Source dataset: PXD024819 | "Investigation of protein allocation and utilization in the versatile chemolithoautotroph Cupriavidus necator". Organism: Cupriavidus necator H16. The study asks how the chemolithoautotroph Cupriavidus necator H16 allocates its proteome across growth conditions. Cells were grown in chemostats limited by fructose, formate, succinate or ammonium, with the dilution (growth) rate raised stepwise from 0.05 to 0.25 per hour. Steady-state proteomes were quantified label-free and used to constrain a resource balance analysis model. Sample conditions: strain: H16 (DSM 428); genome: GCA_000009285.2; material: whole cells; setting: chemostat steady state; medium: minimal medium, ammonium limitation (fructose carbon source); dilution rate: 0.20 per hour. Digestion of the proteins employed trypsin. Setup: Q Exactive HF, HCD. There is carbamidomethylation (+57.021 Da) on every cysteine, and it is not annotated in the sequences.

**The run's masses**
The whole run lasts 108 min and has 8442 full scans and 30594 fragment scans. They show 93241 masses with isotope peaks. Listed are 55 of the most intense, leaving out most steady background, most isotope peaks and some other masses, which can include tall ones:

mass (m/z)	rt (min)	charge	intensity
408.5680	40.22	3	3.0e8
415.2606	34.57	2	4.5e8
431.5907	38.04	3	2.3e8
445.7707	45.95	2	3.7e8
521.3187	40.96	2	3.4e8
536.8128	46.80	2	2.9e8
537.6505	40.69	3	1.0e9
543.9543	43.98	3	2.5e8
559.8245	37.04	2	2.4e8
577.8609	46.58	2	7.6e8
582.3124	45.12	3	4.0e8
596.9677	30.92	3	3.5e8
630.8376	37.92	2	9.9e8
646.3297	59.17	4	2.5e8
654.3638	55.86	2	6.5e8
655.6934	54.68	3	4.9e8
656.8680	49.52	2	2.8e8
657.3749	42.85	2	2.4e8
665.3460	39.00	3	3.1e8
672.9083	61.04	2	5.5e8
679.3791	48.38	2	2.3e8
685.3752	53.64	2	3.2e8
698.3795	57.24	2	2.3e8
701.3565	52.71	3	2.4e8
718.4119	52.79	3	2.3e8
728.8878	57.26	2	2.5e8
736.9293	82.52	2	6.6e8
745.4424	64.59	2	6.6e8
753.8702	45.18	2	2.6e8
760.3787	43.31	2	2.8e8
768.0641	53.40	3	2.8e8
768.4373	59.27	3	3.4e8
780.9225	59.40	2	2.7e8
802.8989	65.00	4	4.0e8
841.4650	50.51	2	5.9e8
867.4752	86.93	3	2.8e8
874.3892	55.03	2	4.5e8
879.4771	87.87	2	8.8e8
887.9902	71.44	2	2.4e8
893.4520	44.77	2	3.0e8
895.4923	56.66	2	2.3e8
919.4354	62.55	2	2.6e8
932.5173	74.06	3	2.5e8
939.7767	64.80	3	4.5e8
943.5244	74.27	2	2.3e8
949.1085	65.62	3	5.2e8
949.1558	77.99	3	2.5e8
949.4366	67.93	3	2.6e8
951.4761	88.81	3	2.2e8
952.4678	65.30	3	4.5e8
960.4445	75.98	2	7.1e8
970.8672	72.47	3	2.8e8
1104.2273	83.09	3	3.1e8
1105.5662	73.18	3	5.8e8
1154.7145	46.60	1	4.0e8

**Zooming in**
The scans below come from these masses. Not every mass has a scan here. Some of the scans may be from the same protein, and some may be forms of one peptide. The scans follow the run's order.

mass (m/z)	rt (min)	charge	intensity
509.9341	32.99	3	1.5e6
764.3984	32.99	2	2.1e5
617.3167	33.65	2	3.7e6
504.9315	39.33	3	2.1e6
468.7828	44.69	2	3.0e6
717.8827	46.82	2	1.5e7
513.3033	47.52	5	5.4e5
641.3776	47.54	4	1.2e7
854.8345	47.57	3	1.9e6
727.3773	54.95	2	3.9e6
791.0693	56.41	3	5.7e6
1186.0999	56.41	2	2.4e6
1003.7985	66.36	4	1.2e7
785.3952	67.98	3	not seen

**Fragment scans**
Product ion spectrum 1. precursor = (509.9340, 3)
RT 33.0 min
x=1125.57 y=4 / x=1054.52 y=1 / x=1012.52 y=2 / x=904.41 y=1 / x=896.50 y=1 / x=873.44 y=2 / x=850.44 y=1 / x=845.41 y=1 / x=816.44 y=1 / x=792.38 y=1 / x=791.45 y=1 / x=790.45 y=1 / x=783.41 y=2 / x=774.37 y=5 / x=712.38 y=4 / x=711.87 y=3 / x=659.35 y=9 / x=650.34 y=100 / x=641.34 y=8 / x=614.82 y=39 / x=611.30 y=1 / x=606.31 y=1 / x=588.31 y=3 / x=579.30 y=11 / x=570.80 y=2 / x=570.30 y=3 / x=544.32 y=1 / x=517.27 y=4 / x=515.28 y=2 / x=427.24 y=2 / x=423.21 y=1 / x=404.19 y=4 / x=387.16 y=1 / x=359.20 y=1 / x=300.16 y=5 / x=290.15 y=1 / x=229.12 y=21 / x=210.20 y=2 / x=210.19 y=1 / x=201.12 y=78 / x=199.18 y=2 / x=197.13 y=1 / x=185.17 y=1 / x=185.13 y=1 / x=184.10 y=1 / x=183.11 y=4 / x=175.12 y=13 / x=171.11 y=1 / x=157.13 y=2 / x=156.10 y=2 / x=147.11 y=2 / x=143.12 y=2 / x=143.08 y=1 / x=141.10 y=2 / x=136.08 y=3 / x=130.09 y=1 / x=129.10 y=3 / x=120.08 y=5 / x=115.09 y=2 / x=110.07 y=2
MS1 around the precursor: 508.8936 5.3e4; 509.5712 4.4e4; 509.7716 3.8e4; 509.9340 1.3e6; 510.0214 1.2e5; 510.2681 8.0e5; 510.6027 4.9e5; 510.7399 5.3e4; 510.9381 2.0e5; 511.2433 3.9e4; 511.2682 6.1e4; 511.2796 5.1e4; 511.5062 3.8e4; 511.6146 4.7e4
Possible sequences: {"DLAAQRVDAALNDR": "almost certain"}
From: ABC-type transporter, periplasmic component: PAAT family (H16_A0772, Q0KDK2)
Fragment annotation: 115.09 is int(AA-CO) | 143.08 is int(AA) | 157.13 is int(LA-CO) | 175.12 is y1+ | 185.13 is int(LA) | 201.12 is a2+ | 229.12 is b2+ | 290.15 is y2+ | 300.16 is b3+ | 387.16 is y3-NH3+ | 404.19 is y3+ | 427.24 is int(AAQR) | 515.28 is y9++ | 517.27 is y4+ | 570.30 is y5-H2O+ | 570.80 is y10-NH3++ | 579.30 is y10++ | 588.31 is y5+ | 606.31 is y11-NH3++ | 614.82 is y11++ | 641.34 is y6-H2O+ | 650.34 is y12++ | 659.35 is y6+ | 774.37 is y7+ | 873.44 is y8+ | 1012.52 is y9-NH3+

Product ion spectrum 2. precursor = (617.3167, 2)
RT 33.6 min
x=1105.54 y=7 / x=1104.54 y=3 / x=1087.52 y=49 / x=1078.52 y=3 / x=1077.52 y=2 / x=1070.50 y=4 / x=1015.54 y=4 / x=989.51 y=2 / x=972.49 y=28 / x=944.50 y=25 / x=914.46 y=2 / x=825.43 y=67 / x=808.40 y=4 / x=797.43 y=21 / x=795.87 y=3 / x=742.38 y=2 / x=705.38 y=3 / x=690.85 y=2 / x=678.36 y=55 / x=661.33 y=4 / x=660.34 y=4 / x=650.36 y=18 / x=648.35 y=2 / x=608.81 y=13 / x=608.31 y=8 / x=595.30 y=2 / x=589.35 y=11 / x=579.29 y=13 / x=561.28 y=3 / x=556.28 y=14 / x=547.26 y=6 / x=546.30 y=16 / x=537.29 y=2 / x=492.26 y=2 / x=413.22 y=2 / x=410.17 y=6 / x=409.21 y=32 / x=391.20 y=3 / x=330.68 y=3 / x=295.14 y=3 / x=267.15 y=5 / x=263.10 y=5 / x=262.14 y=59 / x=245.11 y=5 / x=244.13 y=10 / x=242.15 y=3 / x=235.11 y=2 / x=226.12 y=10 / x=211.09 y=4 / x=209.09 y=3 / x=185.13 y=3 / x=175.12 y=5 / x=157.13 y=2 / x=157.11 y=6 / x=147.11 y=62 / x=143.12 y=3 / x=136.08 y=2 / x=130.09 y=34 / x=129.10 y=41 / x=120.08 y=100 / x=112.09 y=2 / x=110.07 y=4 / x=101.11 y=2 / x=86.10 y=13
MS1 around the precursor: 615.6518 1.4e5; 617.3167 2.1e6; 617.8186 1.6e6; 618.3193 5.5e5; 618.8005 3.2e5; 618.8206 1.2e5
Possible sequences: {"RYTASVFFDK": "almost certain"}
From: Argininosuccinate lyase (argH, Q0K7M0)
Fragment annotation: 101.11 is immonium K | 112.09 is immonium R-NH3 | 120.08 is immonium F | 129.10 is y1-H2O+ | 130.09 is y1-NH3+ | 136.08 is immonium Y | 147.11 is y1+ | 235.11 is int(FD-CO) | 244.13 is y2-H2O+ | 245.11 is y2-NH3+ | 262.14 is y2+ | 263.10 is int(FD) | 267.15 is int(FF-CO) | 295.14 is int(FF) | 330.68 is b6-H2O++ | 391.20 is y3-H2O+ | 409.21 is y3+ | 410.17 is int(FFD) | 413.22 is b7++ | 492.26 is b4+ | 556.28 is y4+ | 561.28 is b5-H2O+ | 579.29 is b5+ | 608.31 is p-H2O++ | 608.81 is p-NH3++ | 650.36 is a6+ | 660.34 is b6-H2O+ | 661.33 is b6-NH3+ | 678.36 is b6+ | 742.38 is y6+ | 797.43 is a7+ | 808.40 is b7-NH3+ | 825.43 is b7+ | 914.46 is y8+ | 944.50 is a8+ | 972.49 is b8+ | 1070.50 is b9-NH3+ | 1077.52 is y9+ | 1078.52 is y9+ isotope | 1087.52 is b9+

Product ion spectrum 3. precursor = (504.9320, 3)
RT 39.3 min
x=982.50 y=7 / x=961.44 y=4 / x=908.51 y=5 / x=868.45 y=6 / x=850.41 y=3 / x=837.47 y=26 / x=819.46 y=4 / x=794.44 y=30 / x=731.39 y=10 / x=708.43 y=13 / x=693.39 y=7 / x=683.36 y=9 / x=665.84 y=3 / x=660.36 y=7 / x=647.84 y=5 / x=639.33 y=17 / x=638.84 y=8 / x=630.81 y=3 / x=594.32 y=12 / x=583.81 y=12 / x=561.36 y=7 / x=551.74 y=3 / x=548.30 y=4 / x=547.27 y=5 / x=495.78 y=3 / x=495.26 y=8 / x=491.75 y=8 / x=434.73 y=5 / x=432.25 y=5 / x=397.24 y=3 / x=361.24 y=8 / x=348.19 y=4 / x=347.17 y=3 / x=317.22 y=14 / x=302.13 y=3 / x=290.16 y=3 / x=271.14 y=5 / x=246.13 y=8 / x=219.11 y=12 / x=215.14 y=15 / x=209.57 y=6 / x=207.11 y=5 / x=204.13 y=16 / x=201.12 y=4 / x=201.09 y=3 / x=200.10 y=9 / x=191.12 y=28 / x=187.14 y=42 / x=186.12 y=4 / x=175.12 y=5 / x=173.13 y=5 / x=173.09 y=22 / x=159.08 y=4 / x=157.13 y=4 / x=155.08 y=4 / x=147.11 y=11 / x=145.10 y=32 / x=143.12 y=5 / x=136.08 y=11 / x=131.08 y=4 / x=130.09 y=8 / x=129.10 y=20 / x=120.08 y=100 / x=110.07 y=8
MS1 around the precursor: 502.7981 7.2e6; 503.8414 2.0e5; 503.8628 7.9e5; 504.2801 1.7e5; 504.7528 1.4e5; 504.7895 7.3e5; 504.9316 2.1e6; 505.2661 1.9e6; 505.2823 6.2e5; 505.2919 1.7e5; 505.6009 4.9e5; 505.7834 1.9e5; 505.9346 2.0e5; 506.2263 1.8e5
Possible sequences: {"FAQAINHALDDLGK": "almost certain"}
From: ABC-type transporter, periplasmic component: PAAT family (H16_A0772, Q0KDK2)
Fragment annotation: 110.07 is immonium H | 120.08 is immonium F | 129.10 is y1-H2O+ | 130.09 is y1-NH3+ | 147.11 is y1+ | 186.12 is y2-H2O+ | 191.12 is a2+ | 200.10 is int(AQ) | 204.13 is y2+ | 219.11 is b2+ | 271.14 is int(AQA) | 317.22 is y3+ | 347.17 is b3+ | 432.25 is y4+ | 434.73 is y8++ | 491.75 is y9++ | 547.27 is y5+ | 548.30 is y10++ | 583.81 is y11++ | 638.84 is y12-H2O++ | 639.33 is y12-NH3++ | 647.84 is y12++ | 660.36 is y6+ | 683.36 is y13++ | 731.39 is y7+ | 868.45 is y8+ | 982.50 is y9+
Likely co-fragmented peptide: TLTVVFGSGK/2 at m/z 504.79, with 215.14 is b2+ | 348.19 is y4+ | 495.26 is y5+ | 594.32 is y6+ | 693.39 is y7+ | 794.44 is y8+

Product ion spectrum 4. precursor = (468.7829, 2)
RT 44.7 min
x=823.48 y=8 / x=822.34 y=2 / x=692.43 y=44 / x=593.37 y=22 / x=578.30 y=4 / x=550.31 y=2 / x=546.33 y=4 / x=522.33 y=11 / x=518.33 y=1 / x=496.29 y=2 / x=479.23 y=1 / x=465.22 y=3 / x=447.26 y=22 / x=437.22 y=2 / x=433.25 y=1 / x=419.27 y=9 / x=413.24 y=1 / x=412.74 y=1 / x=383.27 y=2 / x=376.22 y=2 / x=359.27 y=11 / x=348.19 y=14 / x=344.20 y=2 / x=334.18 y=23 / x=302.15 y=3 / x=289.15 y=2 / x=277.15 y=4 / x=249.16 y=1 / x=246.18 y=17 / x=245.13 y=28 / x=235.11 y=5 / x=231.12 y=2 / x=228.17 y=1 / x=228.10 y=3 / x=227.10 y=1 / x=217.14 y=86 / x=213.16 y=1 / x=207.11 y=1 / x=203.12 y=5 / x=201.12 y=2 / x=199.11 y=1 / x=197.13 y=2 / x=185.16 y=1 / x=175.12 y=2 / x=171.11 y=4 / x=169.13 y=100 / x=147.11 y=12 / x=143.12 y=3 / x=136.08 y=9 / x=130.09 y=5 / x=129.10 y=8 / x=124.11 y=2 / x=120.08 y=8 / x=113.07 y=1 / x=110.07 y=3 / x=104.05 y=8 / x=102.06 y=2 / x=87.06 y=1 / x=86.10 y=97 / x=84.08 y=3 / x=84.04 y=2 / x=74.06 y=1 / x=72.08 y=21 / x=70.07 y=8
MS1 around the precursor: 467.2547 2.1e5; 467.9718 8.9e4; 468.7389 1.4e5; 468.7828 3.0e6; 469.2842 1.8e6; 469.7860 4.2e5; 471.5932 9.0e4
Possible sequences: {"LMVAYLVK": "almost certain"}
From: ABC-type transporter, periplasmic component: PAAT family (H16_A0772, Q0KDK2)
Fragment annotation: 72.08 is immonium V | 84.08 is immonium K-NH3 | 86.10 is immonium L/I | 104.05 is immonium M | 129.10 is y1-H2O+ | 130.09 is y1-NH3+ | 136.08 is immonium Y | 143.12 is int(VA-CO) | 147.11 is y1+ | 171.11 is int(VA) | 185.16 is int(LV-CO) | 203.12 is int(MV-CO) | 207.11 is int(AY-CO) | 213.16 is int(LV) | 217.14 is a2+ | 228.17 is y2-H2O+ | 231.12 is int(MV) | 235.11 is int(AY) | 245.13 is b2+ | 246.18 is y2+ | 249.16 is int(YL-CO) | 277.15 is int(YL) | 302.15 is int(MVA) | 334.18 is int(VAY) | 344.20 is b3+ | 348.19 is int(AYL) | 359.27 is y3+ | 376.22 is int(YLV) | 447.26 is int(VAYL) | 465.22 is int(MVAY) | 522.33 is y4+ | 550.31 is a5+ | 578.30 is b5+ | 593.37 is y5+ | 692.43 is y6+ | 823.48 is y7+

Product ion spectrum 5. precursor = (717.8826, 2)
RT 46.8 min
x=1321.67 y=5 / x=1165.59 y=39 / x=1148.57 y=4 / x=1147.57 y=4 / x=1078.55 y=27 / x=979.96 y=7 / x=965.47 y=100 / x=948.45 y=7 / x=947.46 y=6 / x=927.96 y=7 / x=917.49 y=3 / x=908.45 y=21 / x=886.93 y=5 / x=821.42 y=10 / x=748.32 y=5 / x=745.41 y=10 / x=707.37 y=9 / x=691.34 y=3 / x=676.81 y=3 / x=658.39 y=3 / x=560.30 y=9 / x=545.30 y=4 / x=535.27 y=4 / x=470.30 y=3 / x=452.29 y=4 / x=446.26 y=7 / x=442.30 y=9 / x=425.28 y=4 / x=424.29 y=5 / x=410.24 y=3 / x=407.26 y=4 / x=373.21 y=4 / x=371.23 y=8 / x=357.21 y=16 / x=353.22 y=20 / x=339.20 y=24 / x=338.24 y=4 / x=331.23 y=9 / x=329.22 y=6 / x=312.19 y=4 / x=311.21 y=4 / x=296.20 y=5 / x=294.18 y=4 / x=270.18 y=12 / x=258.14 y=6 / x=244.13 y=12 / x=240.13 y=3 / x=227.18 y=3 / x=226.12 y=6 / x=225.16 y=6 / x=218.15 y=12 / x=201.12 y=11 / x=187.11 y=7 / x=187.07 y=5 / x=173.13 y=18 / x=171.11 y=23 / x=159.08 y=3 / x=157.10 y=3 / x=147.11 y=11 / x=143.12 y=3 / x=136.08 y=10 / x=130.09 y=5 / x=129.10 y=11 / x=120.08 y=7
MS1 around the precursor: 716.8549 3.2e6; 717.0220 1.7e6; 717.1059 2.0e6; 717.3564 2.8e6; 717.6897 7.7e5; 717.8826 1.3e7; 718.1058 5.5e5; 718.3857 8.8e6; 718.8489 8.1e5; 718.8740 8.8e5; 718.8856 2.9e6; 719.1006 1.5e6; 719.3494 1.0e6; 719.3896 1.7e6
Possible sequences: {"LGVSLGSNFNDLAK": "almost certain"}
From: ABC-type transporter, periplasmic component: PAAT family (H16_A0772, Q0KDK2)
Fragment annotation: 120.08 is immonium F | 129.10 is y1-H2O+ | 130.09 is y1-NH3+ | 143.12 is a2+ | 147.11 is y1+ | 157.10 is int(GV) | 171.11 is b2+ | 187.11 is int(VS) | 201.12 is y2-NH3+ | 218.15 is y2+ | 226.12 is int(GVS-H2O) | 240.13 is int(SLG-H2O) | 244.13 is int(GVS) | 258.14 is int(SLG) | 270.18 is b3+ | 329.22 is a4+ | 331.23 is y3+ | 339.20 is b4-H2O+ | 357.21 is b4+ | 442.30 is a5+ | 446.26 is y4+ | 452.29 is b5-H2O+ | 470.30 is b5+ | 560.30 is y5+ | 707.37 is y6+ | 821.42 is y7+ | 908.45 is y8+ | 947.46 is y9-H2O+ | 948.45 is y9-NH3+ | 965.47 is y9+ | 1078.55 is y10+ | 1147.57 is y11-H2O+ | 1148.57 is y11-NH3+ | 1165.59 is y11+ | 1321.67 is y13+

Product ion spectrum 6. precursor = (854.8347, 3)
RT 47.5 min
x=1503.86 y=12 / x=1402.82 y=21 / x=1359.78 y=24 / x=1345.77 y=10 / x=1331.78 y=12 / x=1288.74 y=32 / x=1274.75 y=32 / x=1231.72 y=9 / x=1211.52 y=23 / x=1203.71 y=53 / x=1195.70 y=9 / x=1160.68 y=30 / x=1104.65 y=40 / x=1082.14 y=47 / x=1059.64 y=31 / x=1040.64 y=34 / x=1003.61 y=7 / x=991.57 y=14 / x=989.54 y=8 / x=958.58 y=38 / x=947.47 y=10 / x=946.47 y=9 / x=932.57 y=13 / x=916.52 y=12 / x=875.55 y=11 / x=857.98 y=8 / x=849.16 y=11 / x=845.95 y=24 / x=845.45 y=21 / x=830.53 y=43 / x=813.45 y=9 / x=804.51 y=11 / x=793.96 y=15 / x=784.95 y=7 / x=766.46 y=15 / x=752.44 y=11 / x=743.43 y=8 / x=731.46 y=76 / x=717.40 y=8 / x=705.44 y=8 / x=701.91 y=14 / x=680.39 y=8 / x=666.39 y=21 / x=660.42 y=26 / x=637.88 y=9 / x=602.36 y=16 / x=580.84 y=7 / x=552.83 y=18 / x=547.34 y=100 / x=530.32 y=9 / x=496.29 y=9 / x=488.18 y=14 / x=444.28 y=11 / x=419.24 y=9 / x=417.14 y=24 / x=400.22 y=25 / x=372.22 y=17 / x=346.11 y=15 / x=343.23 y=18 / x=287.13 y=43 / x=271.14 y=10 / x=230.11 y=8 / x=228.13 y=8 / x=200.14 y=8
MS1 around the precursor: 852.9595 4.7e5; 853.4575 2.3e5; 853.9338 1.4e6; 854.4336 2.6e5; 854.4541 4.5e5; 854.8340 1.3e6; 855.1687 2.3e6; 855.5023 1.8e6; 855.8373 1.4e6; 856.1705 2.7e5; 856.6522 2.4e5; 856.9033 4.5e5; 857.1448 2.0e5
Possible sequences: {"TANLPLRPGAIVAGATTQVAIPFRK": "almost certain"}
From: ABC-type transporter, periplasmic component: PAAT family (H16_A0772, Q0KDK2)
Fragment annotation: 200.14 is int(NL-CO) | 228.13 is int(NL) | 230.11 is int(TQ) | 287.13 is b3+ | 372.22 is a4+ | 400.22 is b4+ | 496.29 is b10++ | 530.32 is y9++ | 547.34 is y4+ | 552.83 is b11++ | 580.84 is y10++ | 602.36 is b12++ | 637.88 is b13++ | 660.42 is y5+ | 666.39 is b14++ | 680.39 is y13++ | 701.91 is b15++ | 731.46 is y6+ | 743.43 is b16-H2O++ | 752.44 is b16++ | 766.46 is b7+ | 793.96 is b17-H2O++ | 830.53 is y7+ | 849.16 is p-NH3+++ | 857.98 is b18-H2O++ | 916.52 is b19++ | 958.58 is y8+ | 991.57 is b10+ | 1059.64 is y9+ | 1082.14 is y21++ | 1104.65 is b11+ | 1160.68 is y10+ | 1195.70 is y23++ | 1231.72 is y11+ | 1274.75 is b13+ | 1288.74 is y12+ | 1331.78 is b14+ | 1359.78 is y13+ | 1402.82 is b15+ | 1503.86 is b16+

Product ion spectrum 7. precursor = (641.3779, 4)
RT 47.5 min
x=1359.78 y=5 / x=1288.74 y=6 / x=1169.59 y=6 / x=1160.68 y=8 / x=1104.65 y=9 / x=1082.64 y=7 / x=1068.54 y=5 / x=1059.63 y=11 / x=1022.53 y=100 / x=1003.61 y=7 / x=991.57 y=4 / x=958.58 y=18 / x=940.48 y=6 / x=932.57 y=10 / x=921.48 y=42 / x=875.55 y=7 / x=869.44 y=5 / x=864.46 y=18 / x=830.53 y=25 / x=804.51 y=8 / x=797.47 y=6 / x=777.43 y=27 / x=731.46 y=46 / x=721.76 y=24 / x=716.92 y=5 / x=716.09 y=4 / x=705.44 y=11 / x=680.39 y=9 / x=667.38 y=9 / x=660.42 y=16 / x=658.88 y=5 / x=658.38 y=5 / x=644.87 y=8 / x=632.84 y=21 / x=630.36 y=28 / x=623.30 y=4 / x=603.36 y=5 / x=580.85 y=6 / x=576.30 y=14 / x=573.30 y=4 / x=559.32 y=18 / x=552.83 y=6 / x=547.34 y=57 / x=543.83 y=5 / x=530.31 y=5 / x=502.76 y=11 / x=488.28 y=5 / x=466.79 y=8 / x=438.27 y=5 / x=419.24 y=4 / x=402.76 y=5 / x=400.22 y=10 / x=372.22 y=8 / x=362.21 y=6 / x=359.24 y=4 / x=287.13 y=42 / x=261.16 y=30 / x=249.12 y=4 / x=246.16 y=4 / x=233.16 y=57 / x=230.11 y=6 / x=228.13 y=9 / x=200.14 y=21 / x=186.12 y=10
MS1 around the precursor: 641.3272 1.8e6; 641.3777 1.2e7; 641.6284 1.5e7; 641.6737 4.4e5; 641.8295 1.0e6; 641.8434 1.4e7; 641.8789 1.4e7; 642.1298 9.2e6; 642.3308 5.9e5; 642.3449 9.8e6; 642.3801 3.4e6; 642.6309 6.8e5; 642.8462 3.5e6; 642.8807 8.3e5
The same neutral mass as scan 6, in a different charge state and at about the same time. The peaks in common include scan 6's y8+, y9+, y9++, y10+, y10++, y12+, y13+ and y13++.
Possible sequences: {"TANLPLRPGAIVAGATTQVAIPFRK": "almost certain"}
From: ABC-type transporter, periplasmic component: PAAT family (H16_A0772, Q0KDK2)
Fragment annotation: 228.13 is int(VAG) | 230.11 is int(GAT) | 287.13 is b3+ | 372.22 is a4+ | 400.22 is b4+ | 438.27 is int(NLPL) | 530.31 is y9++ | 543.83 is b11-H2O++ | 547.34 is y4+ | 552.83 is b11++ | 580.85 is y10++ | 644.87 is y12++ | 660.42 is y5+ | 680.39 is y13++ | 721.76 is y21+++ | 731.46 is y6+ | 797.47 is y23+++ | 830.53 is y7+ | 958.58 is y8+ | 991.57 is b10+ | 1059.63 is y9+ | 1104.65 is b11+ | 1160.68 is y10+ | 1288.74 is y12+ | 1359.78 is y13+

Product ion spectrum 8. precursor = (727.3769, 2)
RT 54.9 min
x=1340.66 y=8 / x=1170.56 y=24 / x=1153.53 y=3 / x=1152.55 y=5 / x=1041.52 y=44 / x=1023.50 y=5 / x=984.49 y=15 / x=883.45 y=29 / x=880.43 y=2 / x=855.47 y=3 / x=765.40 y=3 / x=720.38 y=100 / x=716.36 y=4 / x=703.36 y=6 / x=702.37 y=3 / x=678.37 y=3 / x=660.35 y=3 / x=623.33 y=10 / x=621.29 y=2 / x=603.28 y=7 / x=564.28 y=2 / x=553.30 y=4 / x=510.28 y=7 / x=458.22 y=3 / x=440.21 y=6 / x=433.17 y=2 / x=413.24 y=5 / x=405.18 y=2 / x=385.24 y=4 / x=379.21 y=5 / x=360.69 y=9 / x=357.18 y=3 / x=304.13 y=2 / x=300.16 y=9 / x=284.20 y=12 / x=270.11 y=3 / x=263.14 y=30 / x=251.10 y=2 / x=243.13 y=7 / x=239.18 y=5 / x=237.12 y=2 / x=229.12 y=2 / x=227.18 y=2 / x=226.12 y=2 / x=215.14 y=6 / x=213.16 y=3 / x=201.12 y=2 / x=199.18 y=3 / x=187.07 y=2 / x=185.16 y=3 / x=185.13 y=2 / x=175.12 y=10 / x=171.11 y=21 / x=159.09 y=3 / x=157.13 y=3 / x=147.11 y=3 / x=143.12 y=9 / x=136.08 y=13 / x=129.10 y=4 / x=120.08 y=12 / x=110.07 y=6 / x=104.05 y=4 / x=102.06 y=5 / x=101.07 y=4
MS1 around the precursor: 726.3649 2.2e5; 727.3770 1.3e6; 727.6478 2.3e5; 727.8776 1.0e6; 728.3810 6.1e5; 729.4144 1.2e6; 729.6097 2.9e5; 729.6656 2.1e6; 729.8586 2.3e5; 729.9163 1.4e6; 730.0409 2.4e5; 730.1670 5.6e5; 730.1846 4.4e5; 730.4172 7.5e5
Possible sequences: {"IGLEGTYPPFGFR": "almost certain"}
From: ABC-type transporter, periplasmic component: PAAT family (H16_A0772, Q0KDK2)
Fragment annotation: 102.06 is immonium E | 120.08 is immonium F | 136.08 is immonium Y | 143.12 is a2+ | 171.11 is b2+ | 175.12 is y1+ | 187.07 is int(EG) | 215.14 is int(LE-CO) | 243.13 is int(LE) | 284.20 is b3+ | 300.16 is int(GLE) | 357.18 is int(GLEG) | 360.69 is y6++ | 379.21 is y3+ | 385.24 is a4+ | 413.24 is b4+ | 553.30 is b6-H2O+ | 623.33 is y5+ | 703.36 is y6-NH3+ | 716.36 is b7-H2O+ | 720.38 is y6+ | 883.45 is y7+ | 984.49 is y8+ | 1023.50 is y9-H2O+ | 1041.52 is y9+ | 1152.55 is y10-H2O+ | 1153.53 is y10-NH3+ | 1170.56 is y10+ | 1340.66 is y12+

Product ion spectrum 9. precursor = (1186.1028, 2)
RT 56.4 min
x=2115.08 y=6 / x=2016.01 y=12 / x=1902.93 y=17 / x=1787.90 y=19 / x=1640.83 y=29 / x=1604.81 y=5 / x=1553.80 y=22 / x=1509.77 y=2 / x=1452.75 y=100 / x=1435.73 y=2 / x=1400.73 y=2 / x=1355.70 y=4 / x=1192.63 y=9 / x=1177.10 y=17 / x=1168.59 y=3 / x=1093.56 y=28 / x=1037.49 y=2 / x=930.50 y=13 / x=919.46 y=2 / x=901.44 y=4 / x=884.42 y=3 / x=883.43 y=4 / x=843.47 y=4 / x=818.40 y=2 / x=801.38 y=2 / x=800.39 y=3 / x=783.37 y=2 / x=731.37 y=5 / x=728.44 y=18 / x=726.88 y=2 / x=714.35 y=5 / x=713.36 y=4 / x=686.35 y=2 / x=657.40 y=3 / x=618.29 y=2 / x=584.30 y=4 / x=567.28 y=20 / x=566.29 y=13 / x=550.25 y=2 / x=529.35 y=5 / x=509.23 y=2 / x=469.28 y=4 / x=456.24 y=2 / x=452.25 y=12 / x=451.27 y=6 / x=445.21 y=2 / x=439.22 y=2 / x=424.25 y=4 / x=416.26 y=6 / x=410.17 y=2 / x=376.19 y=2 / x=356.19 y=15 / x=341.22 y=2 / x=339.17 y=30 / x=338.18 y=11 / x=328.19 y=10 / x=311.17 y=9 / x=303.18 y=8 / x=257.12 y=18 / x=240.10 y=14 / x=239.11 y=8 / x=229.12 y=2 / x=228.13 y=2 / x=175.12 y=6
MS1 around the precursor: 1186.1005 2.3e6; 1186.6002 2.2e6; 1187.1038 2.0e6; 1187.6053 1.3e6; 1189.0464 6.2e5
Possible sequences: {"QQVLDFSTPYVYSDAQLIQR": "almost certain"}
From: ABC-type transporter, periplasmic component: PAAT family (H16_A0772, Q0KDK2)
Fragment annotation: 175.12 is y1+ | 228.13 is int(QV) | 229.12 is int(LD) | 239.11 is b2-H2O+ | 240.10 is b2-NH3+ | 257.12 is b2+ | 303.18 is y2+ | 328.19 is int(VLD) | 338.18 is b3-H2O+ | 339.17 is b3-NH3+ | 341.22 is int(QVL) | 356.19 is b3+ | 376.19 is int(LDF) | 416.26 is y3+ | 451.27 is b4-H2O+ | 452.25 is b4-NH3+ | 456.24 is int(QVLD) | 469.28 is b4+ | 529.35 is y4+ | 566.29 is b5-H2O+ | 567.28 is b5-NH3+ | 584.30 is b5+ | 657.40 is y5+ | 713.36 is b6-H2O+ | 714.35 is b6-NH3+ | 726.88 is y12++ | 728.44 is y6+ | 731.37 is b6+ | 800.39 is b7-H2O+ | 801.38 is b7-NH3+ | 818.40 is b7+ | 843.47 is y7+ | 901.44 is b8-H2O+ | 919.46 is b8+ | 930.50 is y8+ | 1093.56 is y9+ | 1177.10 is p-H2O++ | 1192.63 is y10+ | 1355.70 is y11+ | 1435.73 is y12-NH3+ | 1452.75 is y12+ | 1553.80 is y13+ | 1640.83 is y14+ | 1787.90 is y15+ | 1902.93 is y16+ | 2016.01 is y17+ | 2115.08 is y18+

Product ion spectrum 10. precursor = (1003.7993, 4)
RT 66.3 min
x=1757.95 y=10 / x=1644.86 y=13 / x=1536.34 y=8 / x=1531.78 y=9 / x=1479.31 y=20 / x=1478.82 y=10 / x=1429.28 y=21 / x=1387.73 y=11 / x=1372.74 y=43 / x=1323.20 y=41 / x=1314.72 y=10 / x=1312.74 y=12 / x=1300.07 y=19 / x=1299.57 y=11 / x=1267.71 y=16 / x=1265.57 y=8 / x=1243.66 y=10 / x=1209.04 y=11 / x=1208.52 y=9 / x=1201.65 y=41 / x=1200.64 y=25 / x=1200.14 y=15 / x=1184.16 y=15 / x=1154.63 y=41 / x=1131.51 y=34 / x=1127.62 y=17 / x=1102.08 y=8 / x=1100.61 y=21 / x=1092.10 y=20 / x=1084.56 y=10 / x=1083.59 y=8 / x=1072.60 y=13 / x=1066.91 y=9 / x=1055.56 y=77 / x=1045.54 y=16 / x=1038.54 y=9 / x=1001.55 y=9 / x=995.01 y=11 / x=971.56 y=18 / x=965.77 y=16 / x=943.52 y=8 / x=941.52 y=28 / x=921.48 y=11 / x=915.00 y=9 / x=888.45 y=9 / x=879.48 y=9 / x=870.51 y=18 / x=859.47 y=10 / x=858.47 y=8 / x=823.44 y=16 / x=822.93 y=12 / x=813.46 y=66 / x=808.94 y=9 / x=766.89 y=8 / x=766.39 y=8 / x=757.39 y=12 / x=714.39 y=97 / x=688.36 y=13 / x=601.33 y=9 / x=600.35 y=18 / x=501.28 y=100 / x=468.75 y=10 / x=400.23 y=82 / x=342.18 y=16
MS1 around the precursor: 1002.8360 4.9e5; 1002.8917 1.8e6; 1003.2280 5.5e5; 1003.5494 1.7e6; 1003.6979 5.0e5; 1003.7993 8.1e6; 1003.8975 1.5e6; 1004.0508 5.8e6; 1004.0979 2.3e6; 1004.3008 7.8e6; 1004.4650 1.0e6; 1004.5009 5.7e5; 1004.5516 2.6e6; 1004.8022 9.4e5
Possible sequences: {"LGVKPEFVTTEWSGIIAGLQAGKFDVIVNQVNVTPQR isolated at M+1": "almost certain"}
From: ABC-type transporter, periplasmic component: PAAT family (H16_A0772, Q0KDK2)
Fragment annotation: 342.18 is int(VNQ) | 400.23 is y3+ | 501.28 is y4+ | 600.35 is y5+ | 601.33 is b11++ | 714.39 is y6+ | 757.39 is b14-H2O++ | 766.39 is b14++ | 766.89 is b14++ isotope | 813.46 is y7+ | 822.93 is b15++ | 823.44 is b15++ isotope | 870.51 is b8+ | 879.48 is b16++ | 915.00 is b17++ | 941.52 is y8+ | 971.56 is b9+ | 1038.54 is y9-NH3+ | 1055.56 is y9+ | 1066.91 is b30+++ | 1072.60 is b10+ | 1083.59 is y20-NH3++ | 1092.10 is y20++ | 1127.62 is y21++ | 1154.63 is y10+ | 1184.16 is y22++ | 1201.65 is b11+ | 1267.71 is y11+ | 1312.74 is y25++ | 1323.20 is b25++ | 1372.74 is b26++ | 1387.73 is b12+ | 1429.28 is b27++ | 1478.82 is b28++ | 1479.31 is b28++ isotope | 1531.78 is b14+ | 1644.86 is b15+ | 1757.95 is b16+

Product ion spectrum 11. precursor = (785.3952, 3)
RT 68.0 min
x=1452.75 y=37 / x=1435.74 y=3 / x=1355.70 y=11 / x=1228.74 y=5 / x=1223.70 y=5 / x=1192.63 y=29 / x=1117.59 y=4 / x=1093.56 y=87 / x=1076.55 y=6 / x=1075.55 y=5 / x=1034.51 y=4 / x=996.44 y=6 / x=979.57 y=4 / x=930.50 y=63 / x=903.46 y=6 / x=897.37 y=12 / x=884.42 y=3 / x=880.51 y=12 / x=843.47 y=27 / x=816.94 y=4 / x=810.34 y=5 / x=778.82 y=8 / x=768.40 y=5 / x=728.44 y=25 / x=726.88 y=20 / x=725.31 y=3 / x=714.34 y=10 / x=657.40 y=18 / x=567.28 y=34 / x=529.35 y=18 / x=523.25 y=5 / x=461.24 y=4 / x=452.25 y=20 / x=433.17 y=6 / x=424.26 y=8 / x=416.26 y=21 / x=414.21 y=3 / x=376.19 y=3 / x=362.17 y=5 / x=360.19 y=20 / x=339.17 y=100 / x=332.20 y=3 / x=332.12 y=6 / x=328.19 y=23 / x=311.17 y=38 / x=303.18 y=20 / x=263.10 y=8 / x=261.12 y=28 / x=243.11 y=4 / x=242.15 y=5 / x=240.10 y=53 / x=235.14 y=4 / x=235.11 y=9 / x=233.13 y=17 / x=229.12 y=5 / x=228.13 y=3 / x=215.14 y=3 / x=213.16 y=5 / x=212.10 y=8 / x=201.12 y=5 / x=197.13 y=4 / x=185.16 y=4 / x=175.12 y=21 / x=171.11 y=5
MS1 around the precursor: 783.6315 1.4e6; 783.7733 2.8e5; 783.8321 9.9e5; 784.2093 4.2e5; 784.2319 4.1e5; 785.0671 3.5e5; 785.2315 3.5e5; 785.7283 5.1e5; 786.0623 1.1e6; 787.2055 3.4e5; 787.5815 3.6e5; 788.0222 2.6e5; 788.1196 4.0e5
Compared with scan 9, this peptide measures about 17.03 Da lighter. Recurring here: scan 9's y6+, y7+, y8+, y9+, y10+, y11+, y12+ and y12++. Moved by the same mass: that scan's b2+ to 240.10, b3+ to 339.17, b4+ to 452.25, b5+ to 567.28, b6+ to 714.34.
Possible sequences: {"[Gln->pyro-Glu]-QQVLDFSTPYVYSDAQLIQR": "almost certain"}
From: ABC-type transporter, periplasmic component: PAAT family (H16_A0772, Q0KDK2)
Fragment annotation: 175.12 is y1+ | 185.16 is int(VL-CO) | 201.12 is int(LD-CO) | 212.10 is a2+ | 213.16 is int(VL) | 228.13 is int(QV) | 229.12 is int(LD) | 233.13 is int(PY-CO) | 235.11 is int(FS) | 240.10 is b2+ | 242.15 is int(QL) | 261.12 is int(PY) | 263.10 is int(DF) | 303.18 is y2+ | 311.17 is a3+ | 328.19 is int(VLD) | 339.17 is b3+ | 360.19 is int(PYV) | 362.17 is int(TPY) | 376.19 is int(LDF) | 416.26 is y3+ | 424.26 is a4+ | 452.25 is b4+ | 461.24 is int(TPYV) | 523.25 is int(PYVY) | 529.35 is y4+ | 567.28 is b5+ | 657.40 is y5+ | 714.34 is b6+ | 725.31 is int(PYVYSD) | 726.88 is y12++ | 728.44 is y6+ | 843.47 is y7+ | 884.42 is b8-H2O+ | 930.50 is y8+ | 1075.55 is y9-H2O+ | 1076.55 is y9-H2O+ isotope | 1093.56 is y9+ | 1192.63 is y10+ | 1355.70 is y11+ | 1452.75 is y12+

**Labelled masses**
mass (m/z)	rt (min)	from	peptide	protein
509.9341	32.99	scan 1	DLAAQRVDAALNDR	ABC-type transporter, periplasmic component: PAAT family (Q0KDK2)
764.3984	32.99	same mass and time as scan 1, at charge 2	DLAAQRVDAALNDR	ABC-type transporter, periplasmic component: PAAT family (Q0KDK2)
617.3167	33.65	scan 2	RYTASVFFDK	argH
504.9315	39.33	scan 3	FAQAINHALDDLGK	ABC-type transporter, periplasmic component: PAAT family (Q0KDK2)
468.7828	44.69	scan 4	LMVAYLVK	ABC-type transporter, periplasmic component: PAAT family (Q0KDK2)
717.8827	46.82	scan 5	LGVSLGSNFNDLAK	ABC-type transporter, periplasmic component: PAAT family (Q0KDK2)
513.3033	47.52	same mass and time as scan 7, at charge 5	TANLPLRPGAIVAGATTQVAIPFRK	ABC-type transporter, periplasmic component: PAAT family (Q0KDK2)
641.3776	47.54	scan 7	TANLPLRPGAIVAGATTQVAIPFRK	ABC-type transporter, periplasmic component: PAAT family (Q0KDK2)
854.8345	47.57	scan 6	TANLPLRPGAIVAGATTQVAIPFRK	ABC-type transporter, periplasmic component: PAAT family (Q0KDK2)
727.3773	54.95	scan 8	IGLEGTYPPFGFR	ABC-type transporter, periplasmic component: PAAT family (Q0KDK2)
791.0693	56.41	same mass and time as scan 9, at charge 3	QQVLDFSTPYVYSDAQLIQR	ABC-type transporter, periplasmic component: PAAT family (Q0KDK2)
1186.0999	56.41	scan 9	QQVLDFSTPYVYSDAQLIQR	ABC-type transporter, periplasmic component: PAAT family (Q0KDK2)
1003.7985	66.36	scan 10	LGVKPEFVTTEWSGIIAGLQAGKFDVIVNQVNVTPQR isolated at M+1	ABC-type transporter, periplasmic component: PAAT family (Q0KDK2)
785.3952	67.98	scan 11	[Gln->pyro-Glu]-QQVLDFSTPYVYSDAQLIQR	ABC-type transporter, periplasmic component: PAAT family (Q0KDK2)

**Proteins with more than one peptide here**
- Scans 1, 3, 4, 5, 6, 7, 8, 9, 10 and 11: 8 peptides of ABC-type transporter, periplasmic component: PAAT family (H16_A0772, Q0KDK2). These scans cover residues 45-57, 78-134, 152-165, 184-230 and 235-248 of its 273 residues.